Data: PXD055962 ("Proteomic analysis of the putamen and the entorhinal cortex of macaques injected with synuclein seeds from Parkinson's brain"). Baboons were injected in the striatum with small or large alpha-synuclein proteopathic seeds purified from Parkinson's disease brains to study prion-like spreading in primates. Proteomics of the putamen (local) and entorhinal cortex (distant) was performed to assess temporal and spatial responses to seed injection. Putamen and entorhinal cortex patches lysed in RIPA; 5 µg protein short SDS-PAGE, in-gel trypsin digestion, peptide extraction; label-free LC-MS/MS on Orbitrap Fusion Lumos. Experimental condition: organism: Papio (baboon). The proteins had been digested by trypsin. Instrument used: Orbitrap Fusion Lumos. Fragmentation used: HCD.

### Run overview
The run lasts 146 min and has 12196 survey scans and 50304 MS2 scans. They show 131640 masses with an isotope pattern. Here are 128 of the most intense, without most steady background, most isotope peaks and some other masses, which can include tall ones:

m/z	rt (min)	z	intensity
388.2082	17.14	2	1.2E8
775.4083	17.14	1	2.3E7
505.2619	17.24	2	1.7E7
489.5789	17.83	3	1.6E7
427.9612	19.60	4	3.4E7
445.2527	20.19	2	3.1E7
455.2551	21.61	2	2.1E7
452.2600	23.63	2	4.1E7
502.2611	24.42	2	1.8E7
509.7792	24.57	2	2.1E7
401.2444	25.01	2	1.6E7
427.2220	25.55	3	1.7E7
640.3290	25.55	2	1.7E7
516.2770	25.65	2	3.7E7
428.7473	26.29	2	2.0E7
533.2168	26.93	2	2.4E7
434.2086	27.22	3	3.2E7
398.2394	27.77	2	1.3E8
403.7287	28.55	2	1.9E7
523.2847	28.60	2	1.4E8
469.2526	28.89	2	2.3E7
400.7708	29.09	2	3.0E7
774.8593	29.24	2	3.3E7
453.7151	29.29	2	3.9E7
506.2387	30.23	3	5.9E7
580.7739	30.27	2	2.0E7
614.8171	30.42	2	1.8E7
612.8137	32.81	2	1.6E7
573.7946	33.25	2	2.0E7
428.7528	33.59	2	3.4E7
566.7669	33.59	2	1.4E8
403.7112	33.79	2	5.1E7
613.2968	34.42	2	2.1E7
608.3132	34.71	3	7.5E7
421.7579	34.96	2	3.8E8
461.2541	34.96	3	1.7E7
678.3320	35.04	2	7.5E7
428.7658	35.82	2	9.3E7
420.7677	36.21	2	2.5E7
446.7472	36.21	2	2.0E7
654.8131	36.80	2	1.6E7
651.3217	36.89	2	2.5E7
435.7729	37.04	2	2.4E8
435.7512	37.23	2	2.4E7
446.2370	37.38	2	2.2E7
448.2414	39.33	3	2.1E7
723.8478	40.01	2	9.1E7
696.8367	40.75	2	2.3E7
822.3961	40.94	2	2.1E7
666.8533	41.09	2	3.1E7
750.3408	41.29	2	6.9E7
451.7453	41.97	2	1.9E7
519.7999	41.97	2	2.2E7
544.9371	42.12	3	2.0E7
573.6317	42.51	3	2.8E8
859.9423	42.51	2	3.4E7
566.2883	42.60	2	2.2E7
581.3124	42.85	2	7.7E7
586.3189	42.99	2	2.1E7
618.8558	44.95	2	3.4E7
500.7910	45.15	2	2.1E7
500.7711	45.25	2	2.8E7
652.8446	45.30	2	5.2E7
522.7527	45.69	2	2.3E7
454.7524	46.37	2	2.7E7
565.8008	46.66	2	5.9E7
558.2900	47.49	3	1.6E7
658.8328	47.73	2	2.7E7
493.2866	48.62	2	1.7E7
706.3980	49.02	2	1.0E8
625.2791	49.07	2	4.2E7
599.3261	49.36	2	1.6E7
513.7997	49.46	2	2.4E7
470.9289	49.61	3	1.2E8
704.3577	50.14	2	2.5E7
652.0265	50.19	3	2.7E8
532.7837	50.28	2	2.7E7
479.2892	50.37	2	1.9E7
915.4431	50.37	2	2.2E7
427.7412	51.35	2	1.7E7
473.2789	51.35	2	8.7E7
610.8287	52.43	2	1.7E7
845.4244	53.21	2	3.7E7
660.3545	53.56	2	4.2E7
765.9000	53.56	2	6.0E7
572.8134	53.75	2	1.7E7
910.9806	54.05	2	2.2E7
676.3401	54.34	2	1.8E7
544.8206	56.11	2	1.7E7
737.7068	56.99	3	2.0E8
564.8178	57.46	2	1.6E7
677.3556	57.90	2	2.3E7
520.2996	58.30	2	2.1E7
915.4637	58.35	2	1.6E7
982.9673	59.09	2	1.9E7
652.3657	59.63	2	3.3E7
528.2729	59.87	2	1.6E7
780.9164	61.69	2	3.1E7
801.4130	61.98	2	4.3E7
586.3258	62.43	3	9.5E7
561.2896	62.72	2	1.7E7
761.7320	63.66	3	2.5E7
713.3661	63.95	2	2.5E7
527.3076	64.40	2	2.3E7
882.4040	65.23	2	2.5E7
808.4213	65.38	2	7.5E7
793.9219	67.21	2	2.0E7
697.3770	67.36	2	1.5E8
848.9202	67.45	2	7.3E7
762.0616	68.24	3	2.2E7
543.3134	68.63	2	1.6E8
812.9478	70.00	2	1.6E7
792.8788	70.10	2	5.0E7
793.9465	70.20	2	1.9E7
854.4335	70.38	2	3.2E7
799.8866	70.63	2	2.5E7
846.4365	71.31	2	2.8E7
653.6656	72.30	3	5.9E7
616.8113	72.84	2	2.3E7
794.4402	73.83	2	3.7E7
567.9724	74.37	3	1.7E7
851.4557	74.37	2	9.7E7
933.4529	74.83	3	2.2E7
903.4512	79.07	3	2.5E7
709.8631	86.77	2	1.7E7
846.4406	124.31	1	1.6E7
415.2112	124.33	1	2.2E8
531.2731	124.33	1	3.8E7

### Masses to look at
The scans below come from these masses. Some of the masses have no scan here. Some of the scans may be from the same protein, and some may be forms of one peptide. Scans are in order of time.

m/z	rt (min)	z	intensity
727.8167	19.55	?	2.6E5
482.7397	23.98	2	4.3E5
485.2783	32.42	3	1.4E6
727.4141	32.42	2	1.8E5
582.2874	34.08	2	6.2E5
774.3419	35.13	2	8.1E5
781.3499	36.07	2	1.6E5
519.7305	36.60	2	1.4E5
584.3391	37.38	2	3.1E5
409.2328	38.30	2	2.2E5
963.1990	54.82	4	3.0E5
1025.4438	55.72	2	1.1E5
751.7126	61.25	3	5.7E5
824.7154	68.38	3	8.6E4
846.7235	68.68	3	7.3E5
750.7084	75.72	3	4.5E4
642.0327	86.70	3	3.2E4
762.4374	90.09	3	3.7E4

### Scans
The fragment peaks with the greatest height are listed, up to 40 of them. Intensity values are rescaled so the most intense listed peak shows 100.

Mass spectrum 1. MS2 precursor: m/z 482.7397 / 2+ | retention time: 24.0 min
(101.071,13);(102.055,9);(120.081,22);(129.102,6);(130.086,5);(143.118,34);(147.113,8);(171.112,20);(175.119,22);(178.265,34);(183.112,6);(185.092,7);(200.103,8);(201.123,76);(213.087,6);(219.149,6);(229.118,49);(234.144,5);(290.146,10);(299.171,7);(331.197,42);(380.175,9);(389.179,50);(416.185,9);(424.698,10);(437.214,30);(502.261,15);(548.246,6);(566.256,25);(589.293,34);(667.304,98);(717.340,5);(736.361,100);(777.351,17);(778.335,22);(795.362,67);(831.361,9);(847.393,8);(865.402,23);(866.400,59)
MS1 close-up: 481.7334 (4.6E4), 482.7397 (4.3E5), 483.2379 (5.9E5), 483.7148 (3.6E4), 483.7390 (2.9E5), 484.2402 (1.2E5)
Explained peaks: 736.361 -> y7, 201.123 -> a2, 229.118 -> b2, 331.197 -> y3, 589.293 -> y6, 865.402 -> y8, 120.081 -> imm F, 502.261 -> y5, 102.055 -> imm E, 147.113 -> y1, 847.393 -> y8-18, 185.092 -> PS internal, 129.102 -> y1-18, 130.086 -> y1-17, 234.144 -> y2
Possible sequences: {"VEFSGNPSK": "99%"}
Probably co-isolated: VAQTEFDR (2+), giving 171.112 -> b2, 175.119 -> y1, 290.146 -> y2, 299.171 -> b3, 437.214 -> y3, 566.256 -> y4, 667.304 -> y5, 795.362 -> y6, 866.400 -> y7

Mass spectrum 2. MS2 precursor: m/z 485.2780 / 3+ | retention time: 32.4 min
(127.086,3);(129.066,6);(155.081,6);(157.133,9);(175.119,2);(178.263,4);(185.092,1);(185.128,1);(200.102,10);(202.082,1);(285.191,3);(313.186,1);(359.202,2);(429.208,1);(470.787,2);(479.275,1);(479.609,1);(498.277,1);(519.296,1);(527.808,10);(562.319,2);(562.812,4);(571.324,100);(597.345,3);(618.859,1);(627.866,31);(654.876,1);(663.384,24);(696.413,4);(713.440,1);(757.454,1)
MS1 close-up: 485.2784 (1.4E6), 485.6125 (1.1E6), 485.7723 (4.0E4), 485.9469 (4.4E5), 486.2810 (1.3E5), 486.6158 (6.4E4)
Explained peaks: 571.324 -> y10(2+), 627.866 -> y11(2+), 663.384 -> y12(2+), 200.102 -> b3, 527.808 -> y9(2+), 157.133 -> AI-28 internal, 129.066 -> b2, 696.413 -> y6-17, 562.812 -> y10-17(2+), 597.345 -> y5-17, 285.191 -> a4, 562.319 -> y10-18(2+), 470.787 -> y8(2+), 175.119 -> y1, 359.202 -> y3, 185.128 -> AI internal, 479.609 -> parent-18(3+) iso1, 654.876 -> y12-17(2+), 498.277 -> y4-17, 429.208 -> ISNN internal, 313.186 -> b4, 202.082 -> SN internal, 479.275 -> parent-18(3+), 713.440 -> y6, 618.859 -> y11-18(2+), 519.296 -> y9-17(2+), 185.092 -> PS internal
Possible sequences: {"GAAISNNIVVRPSR": "99%"}

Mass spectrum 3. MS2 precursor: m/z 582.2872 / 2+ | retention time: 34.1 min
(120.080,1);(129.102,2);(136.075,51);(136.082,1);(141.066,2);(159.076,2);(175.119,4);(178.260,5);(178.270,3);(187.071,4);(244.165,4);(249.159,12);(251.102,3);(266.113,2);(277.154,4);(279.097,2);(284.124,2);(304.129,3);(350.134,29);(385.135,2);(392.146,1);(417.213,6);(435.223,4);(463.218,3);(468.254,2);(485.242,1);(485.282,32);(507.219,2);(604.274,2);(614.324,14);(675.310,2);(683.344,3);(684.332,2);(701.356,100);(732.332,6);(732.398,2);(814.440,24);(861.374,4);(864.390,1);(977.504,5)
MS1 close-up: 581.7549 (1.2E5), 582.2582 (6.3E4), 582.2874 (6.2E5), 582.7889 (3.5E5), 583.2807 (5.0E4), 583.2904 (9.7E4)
Explained peaks: 701.356 -> y6, 136.075 -> imm Y, 485.282 -> y4, 350.134 -> b3, 814.440 -> y7, 614.324 -> y5, 249.159 -> YI-28 internal, 977.504 -> y8, 187.071 -> b2, 175.119 -> y1, 277.154 -> YI internal, 435.223 -> a4, 683.344 -> y6-18, 463.218 -> b4, 251.102 -> DY-28 internal, 468.254 -> y4-17, 684.332 -> y6-17, 279.097 -> DY internal, 159.076 -> a2
Possible sequences: {"ADYISEPVNR": "99%"}

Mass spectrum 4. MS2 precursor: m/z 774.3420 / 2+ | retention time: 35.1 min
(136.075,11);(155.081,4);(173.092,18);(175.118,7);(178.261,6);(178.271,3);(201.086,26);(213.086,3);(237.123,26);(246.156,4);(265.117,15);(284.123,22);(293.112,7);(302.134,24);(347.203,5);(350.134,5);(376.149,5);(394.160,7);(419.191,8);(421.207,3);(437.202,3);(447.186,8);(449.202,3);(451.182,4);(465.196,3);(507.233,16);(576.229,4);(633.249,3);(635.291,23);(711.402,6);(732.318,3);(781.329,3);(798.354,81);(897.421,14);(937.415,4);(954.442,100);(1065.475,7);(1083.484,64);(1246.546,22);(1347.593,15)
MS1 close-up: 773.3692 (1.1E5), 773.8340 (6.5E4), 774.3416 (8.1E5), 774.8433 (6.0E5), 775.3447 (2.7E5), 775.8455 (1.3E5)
Explained peaks: 954.442 -> y8, 798.354 -> y6, 1083.484 -> y9, 237.123 -> TY-28 internal, 201.086 -> b2, 302.134 -> b3, 635.291 -> y5, 1246.546 -> y10, 284.123 -> b3-18, 173.092 -> a2, 507.233 -> y4, 265.117 -> TY internal, 1347.593 -> y11, 897.421 -> y7, 136.075 -> imm Y, 447.186 -> b4-18, 1065.475 -> y9-18, 293.112 -> YE internal, 394.160 -> ETY internal, 175.118 -> y1, 350.134 -> YEG internal, 376.149 -> ETY-18 internal, 347.203 -> y3, 451.182 -> TYEG internal, 246.156 -> y2, 937.415 -> y8-17, 576.229 -> b5-18, 437.202 -> a4, 465.196 -> b4, 781.329 -> y6-17, 633.249 -> b6-18, 449.202 -> YEGV internal, 732.318 -> b7-18
Possible sequences: {"AETYEGVYQC[Carbamidomethyl]TAR": "99%"}

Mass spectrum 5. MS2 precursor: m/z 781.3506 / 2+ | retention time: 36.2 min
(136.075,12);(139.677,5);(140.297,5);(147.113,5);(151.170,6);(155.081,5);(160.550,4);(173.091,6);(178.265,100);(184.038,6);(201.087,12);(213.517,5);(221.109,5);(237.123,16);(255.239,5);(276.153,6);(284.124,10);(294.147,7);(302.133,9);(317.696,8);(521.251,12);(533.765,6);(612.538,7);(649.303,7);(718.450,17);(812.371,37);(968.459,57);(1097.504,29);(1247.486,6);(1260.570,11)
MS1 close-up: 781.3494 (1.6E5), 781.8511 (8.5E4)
Against scan 4, this peptide measures about 14.02 Da heavier. Shared peaks include scan 4's b2 and b3. Moved by the same mass: scan 4's y4 to 521.251, y5 to 649.303, y6 to 812.371, y8 to 968.459, y9 to 1097.504.
Explained peaks: 968.459 -> y8, 812.371 -> y6, 1097.504 -> y9, 521.251 -> y4, 201.087 -> b2, 136.075 -> imm Y, 1260.570 -> y10, 284.124 -> b3-18, 302.133 -> b3, 649.303 -> y5, 173.091 -> a2
Possible sequences: {"AETYEGVYQC[Carbamidomethyl]TAR[Methyl]": "85%", "anything else": "15%"}

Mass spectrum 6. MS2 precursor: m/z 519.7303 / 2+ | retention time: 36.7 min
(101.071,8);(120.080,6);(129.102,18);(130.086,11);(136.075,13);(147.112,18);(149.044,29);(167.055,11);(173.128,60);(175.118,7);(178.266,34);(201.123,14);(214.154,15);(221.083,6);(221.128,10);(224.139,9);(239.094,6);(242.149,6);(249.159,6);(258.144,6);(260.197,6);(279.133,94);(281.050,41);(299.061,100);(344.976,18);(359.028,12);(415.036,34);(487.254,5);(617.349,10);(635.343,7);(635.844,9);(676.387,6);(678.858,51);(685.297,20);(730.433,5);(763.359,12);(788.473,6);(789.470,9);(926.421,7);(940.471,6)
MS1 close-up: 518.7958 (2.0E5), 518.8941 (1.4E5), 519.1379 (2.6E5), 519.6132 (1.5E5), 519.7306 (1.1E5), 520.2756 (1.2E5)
Explained peaks: 685.297 -> y5, 129.102 -> y1-18, 147.112 -> y1, 136.075 -> imm Y, 130.086 -> y1-17, 101.071 -> imm Q
Possible sequences: {"[Gln->pyro-Glu]-QEIC[Carbamidomethyl]QSYK": "90%"}

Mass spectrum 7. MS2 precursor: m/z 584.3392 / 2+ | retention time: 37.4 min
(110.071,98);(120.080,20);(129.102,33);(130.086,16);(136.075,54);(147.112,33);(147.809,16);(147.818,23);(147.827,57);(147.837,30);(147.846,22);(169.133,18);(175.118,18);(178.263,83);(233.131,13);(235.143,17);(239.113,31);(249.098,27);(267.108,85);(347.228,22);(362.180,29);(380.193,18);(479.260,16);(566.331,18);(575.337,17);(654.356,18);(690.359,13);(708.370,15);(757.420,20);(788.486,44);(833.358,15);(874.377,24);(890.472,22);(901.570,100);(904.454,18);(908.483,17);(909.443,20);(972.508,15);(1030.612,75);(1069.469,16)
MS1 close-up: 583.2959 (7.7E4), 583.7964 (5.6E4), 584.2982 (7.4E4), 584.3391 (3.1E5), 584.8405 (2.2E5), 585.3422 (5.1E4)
Explained peaks: 901.570 -> y8, 110.071 -> imm H, 267.108 -> b2, 1030.612 -> y9, 788.486 -> y7, 147.112 -> y1, 129.102 -> y1-18, 239.113 -> a2, 362.180 -> b3-18, 249.098 -> b2-18, 890.472 -> b8-18, 347.228 -> y3, 380.193 -> b3, 908.483 -> b8, 575.337 -> parent-18(2+), 130.086 -> y1-17, 479.260 -> b4, 708.370 -> b6, 690.359 -> b6-18
Possible sequences: {"HEIVQTLSLK": "99%"}

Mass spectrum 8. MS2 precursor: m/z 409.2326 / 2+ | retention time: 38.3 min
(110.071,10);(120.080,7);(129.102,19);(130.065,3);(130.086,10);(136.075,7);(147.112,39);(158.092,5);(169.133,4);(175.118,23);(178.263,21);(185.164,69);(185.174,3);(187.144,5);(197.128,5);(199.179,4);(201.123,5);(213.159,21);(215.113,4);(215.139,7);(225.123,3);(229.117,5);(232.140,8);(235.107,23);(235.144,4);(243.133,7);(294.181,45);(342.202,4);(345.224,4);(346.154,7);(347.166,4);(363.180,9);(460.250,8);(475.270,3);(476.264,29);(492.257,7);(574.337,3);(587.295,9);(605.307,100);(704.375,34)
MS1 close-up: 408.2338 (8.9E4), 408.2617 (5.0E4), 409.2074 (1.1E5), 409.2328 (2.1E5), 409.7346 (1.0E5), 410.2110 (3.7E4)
Explained peaks: 605.307 -> y5, 185.164 -> a2, 704.375 -> y6, 476.264 -> y4, 175.118 -> y1, 213.159 -> b2, 587.295 -> y5-18, 363.180 -> y3, 232.140 -> y2, 215.139 -> EL-28 internal, 346.154 -> y3-17, 243.133 -> EL internal, 158.092 -> y1-17, 201.123 -> VE-28 internal, 229.117 -> VE internal, 342.202 -> b3, 215.113 -> y2-17, 225.123 -> EL-18 internal
Possible sequences: {"IVELMGR": "99%"}

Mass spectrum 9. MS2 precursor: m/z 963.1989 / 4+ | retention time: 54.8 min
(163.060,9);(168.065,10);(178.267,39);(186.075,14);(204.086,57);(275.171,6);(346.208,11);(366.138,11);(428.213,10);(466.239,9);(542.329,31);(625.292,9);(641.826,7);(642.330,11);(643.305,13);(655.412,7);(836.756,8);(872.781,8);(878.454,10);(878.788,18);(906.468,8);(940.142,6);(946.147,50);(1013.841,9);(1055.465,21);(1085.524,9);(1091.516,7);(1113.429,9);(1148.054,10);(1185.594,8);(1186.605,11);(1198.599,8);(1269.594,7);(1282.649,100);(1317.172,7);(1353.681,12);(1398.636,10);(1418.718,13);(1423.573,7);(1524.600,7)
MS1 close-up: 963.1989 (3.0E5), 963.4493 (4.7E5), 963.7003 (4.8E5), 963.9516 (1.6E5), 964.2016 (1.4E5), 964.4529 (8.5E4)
Explained peaks: 204.086 -> ox HexNAc, 946.147 -> Y1(3+), 542.329 -> y5, 878.788 -> Y0(3+) iso1, 186.075 -> ox HexNAc-H2O, 1418.718 -> y13-17, 346.208 -> y3, 366.138 -> ox HexHexNAc, 168.065 -> ox HexNAc-2H2O, 878.454 -> Y0(3+), 466.239 -> b5, 1013.841 -> Y2(3+), 1085.524 -> b10, 1198.599 -> b11, 655.412 -> y6, 1317.172 -> Y0(2+), 275.171 -> y2
Possible sequences: {"GSALHEDIYVLHEN[Glycan:HexNAc2Hex5]GTLEIPVAQK": "90%"}

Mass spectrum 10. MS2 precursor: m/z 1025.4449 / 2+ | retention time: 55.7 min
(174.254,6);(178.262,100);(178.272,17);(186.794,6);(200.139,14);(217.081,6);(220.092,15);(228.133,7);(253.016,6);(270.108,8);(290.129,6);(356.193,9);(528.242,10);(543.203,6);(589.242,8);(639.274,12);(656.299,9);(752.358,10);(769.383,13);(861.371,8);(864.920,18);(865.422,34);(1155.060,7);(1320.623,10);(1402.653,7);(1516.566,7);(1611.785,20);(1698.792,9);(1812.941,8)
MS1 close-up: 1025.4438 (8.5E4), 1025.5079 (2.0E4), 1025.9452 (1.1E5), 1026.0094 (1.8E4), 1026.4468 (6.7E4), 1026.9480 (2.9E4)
Explained peaks: 220.092 -> y2, 200.139 -> a2, 769.383 -> b7, 639.274 -> b6-17, 752.358 -> b7-17, 528.242 -> b5, 656.299 -> b6, 356.193 -> b3, 228.133 -> b2
Possible sequences: {"NLQDGQISDTGDLGEDTASN": "90%"}

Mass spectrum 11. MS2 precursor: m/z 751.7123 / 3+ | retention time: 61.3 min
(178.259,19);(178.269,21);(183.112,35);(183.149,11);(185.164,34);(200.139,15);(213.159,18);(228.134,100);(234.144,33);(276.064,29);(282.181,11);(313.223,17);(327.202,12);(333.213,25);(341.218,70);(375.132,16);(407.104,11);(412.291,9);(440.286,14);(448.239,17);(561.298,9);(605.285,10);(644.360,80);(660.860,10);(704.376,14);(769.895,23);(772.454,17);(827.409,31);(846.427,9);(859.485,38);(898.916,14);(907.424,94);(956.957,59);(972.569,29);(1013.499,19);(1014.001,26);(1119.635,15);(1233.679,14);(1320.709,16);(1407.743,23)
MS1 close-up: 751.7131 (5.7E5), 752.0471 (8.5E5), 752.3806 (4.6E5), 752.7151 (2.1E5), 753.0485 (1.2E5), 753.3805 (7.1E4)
Explained peaks: 228.134 -> b3, 907.424 -> y16(2+), 644.360 -> y6, 341.218 -> b4, 956.957 -> y17(2+), 859.485 -> y8, 185.164 -> VL-28 internal, 234.144 -> y2, 827.409 -> y15(2+), 972.569 -> y9, 276.064 -> C[Carbamidomethyl]D internal, 1014.001 -> y18(2+) iso1, 333.213 -> y3, 769.895 -> y14(2+), 1407.743 -> y13, 1013.499 -> y18(2+), 213.159 -> VL internal, 313.223 -> a4, 772.454 -> y7, 448.239 -> y4, 375.132 -> VC[Carbamidomethyl]D internal, 1320.709 -> y12, 1119.635 -> y10, 200.139 -> a3, 1233.679 -> y11, 898.916 -> y16-17(2+), 440.286 -> b5, 704.376 -> y13(2+), 407.104 -> C[Carbamidomethyl]DM internal, 660.860 -> y12(2+), 412.291 -> a5
Possible sequences: {"GAVLVC[Carbamidomethyl]DMSSNFLSKPVDVSK": "99%"}

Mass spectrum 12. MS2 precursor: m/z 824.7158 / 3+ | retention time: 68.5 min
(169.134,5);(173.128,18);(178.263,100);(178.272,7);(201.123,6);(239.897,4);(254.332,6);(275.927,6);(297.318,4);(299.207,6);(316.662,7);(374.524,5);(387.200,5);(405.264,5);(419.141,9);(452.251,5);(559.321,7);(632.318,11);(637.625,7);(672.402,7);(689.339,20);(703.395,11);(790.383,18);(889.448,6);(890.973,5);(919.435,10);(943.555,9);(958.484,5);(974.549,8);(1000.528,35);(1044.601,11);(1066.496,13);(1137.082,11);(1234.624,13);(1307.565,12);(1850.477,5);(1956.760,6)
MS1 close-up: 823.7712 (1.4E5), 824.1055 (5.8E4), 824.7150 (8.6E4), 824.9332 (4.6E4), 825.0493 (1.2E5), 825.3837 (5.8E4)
Explained peaks: 689.339 -> y7, 790.383 -> b9, 1066.496 -> y10, 1307.565 -> b14, 632.318 -> y6, 919.435 -> y9, 419.141 -> SSED internal, 316.662 -> y6(2+), 889.448 -> b10
Possible sequences: {"VGAVGDSGFVSSEDVFETGPAMASR": "90%"}

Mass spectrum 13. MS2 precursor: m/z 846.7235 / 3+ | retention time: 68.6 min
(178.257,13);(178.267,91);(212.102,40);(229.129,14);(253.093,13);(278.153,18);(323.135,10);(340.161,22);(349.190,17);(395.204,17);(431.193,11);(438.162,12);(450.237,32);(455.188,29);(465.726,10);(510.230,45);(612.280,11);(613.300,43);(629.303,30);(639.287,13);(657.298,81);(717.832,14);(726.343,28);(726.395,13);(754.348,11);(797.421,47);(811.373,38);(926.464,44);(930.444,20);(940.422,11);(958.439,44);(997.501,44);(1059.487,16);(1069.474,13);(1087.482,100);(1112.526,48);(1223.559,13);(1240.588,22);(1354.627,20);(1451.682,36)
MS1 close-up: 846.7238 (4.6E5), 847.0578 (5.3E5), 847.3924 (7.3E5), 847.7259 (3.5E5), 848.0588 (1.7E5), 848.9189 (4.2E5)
Explained peaks: 1087.482 -> b10, 657.298 -> b6, 1112.526 -> y10, 797.421 -> y7, 510.230 -> b5, 997.501 -> y9, 926.464 -> y8, 958.439 -> b9, 613.300 -> y5, 212.102 -> PN internal, 811.373 -> b8, 1451.682 -> y13, 450.237 -> y4, 629.303 -> a6, 455.188 -> PNQD internal, 726.343 -> y13(2+), 1240.588 -> y11, 340.161 -> PNQ internal, 1354.627 -> y12, 930.444 -> a9, 278.153 -> y2, 349.190 -> y3, 395.204 -> b4, 1059.487 -> a10, 717.832 -> y13-17(2+), 1223.559 -> y11-17, 1069.474 -> b10-18, 253.093 -> HD internal, 639.287 -> b6-18, 612.280 -> y11-17(2+), 754.348 -> b7, 940.422 -> b9-18, 431.193 -> PGFE internal
Possible sequences: {"GSIHDFPGFEPNQDAEALYTAMK": "99%"}

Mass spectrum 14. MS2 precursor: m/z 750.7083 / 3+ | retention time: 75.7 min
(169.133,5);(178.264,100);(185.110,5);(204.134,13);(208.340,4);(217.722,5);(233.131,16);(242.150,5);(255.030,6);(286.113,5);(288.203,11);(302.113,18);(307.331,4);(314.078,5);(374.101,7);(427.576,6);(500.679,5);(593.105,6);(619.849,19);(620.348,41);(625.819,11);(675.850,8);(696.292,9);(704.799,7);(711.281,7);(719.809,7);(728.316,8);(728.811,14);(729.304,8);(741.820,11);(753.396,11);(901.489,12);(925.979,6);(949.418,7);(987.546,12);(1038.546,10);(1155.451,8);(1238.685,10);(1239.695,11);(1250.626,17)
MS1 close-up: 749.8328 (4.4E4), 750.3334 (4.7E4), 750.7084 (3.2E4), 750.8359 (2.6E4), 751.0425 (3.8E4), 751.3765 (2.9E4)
Explained peaks: 302.113 -> b2, 1250.626 -> y11, 901.489 -> y8, 753.396 -> y14(2+), 625.819 -> y11(2+), 1038.546 -> y9
Possible sequences: {"DWVC[Carbamidomethyl]ALGVVPDHPVLLSGC[Carbamidomethyl]R": "90%"}

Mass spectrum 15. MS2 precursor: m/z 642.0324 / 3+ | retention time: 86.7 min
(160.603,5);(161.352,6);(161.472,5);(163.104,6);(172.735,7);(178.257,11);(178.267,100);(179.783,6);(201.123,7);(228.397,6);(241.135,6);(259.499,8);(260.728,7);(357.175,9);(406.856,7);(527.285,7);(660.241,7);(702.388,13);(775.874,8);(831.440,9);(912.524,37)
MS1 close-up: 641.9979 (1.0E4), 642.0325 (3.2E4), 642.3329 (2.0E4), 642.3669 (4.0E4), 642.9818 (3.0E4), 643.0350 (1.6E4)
Explained peaks: 912.524 -> y8, 702.388 -> y6, 357.175 -> b3, 201.123 -> a2, 527.285 -> b5
Possible sequences: {"DIQAVATSLLPLTQANLR": "60%", "anything else": "40%"}

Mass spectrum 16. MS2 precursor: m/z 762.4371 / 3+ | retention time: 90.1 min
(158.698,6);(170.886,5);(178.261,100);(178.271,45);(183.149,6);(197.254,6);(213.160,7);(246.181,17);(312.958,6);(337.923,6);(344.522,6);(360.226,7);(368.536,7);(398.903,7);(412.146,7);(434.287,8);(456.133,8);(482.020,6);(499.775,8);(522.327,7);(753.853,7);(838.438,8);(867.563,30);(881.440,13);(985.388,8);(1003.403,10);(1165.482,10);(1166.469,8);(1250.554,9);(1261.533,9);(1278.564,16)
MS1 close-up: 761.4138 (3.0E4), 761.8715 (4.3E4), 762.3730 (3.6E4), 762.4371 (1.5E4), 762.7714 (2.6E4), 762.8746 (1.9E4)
Explained peaks: 867.563 -> y8, 434.287 -> y8(2+), 360.226 -> b3, 213.160 -> b2
Possible sequences: {"VIFLQGGGSGQFGAVPLNLIGLK": "60%", "anything else": "40%"}

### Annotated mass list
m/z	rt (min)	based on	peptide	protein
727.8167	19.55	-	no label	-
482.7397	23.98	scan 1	VEFSGNPSK	SCN2B
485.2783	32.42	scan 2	GAAISNNIVVRPSR	NRCAM
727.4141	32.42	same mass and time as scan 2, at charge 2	GAAISNNIVVRPSR	NRCAM
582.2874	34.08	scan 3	ADYISEPVNR	GPD2
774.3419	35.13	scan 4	AETYEGVYQC[Carbamidomethyl]TAR	NRCAM
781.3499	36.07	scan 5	AETYEGVYQC[Carbamidomethyl]TAR[Methyl]	NRCAM
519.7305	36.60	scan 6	[Gln->pyro-Glu]-QEIC[Carbamidomethyl]QSYK	ANXA6
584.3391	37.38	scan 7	HEIVQTLSLK	SELENBP1
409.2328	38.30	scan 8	IVELMGR	GPD2
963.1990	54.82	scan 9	GSALHEDIYVLHEN[Glycan:HexNAc2Hex5]GTLEIPVAQK	NRCAM
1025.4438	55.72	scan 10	NLQDGQISDTGDLGEDTASN	KIF21A
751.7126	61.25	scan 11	GAVLVC[Carbamidomethyl]DMSSNFLSKPVDVSK	Phosphoserine aminotransferase (A0A8I5NER9)
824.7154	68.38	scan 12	VGAVGDSGFVSSEDVFETGPAMASR	NRCAM
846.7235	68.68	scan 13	GSIHDFPGFEPNQDAEALYTAMK	ANXA6
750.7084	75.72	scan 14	DWVC[Carbamidomethyl]ALGVVPDHPVLLSGC[Carbamidomethyl]R	KIF21A
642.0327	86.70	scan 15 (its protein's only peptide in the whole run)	DIQAVATSLLPLTQANLR (uncertain)	SHFL, if the peptide is right (rests on one peptide)
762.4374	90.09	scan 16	VIFLQGGGSGQFGAVPLNLIGLK (uncertain)	Phosphoserine aminotransferase (A0A8I5NER9), if the peptide is right

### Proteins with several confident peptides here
- Scans 2, 4, 5, 9 and 12: 4 peptides of Neuronal cell adhesion molecule (NRCAM, A0A2I3LP58, Papio anubis). These scans cover residues 114-126, 130-143, 494-517 and 1136-1160 of its 1304 residues.
- Scans 3 and 8: 2 peptides of Glycerol-3-phosphate dehydrogenase (GPD2, A0A8I5NQ91, Papio anubis). These scans cover residues 43-52 and 573-579 of its 727 residues.
- Scans 6 and 13: 2 peptides of Annexin (ANXA6, A0A2I3LXD9, Papio anubis). These scans cover residues 12-34 and 56-63 of its 673 residues.
- Scans 10 and 14: 2 peptides of Kinesin-like protein KIF21A (KIF21A, A0A2I3N9H1, Papio anubis). These scans cover residues 1586-1605 and 1656-1675 of its 1675 residues.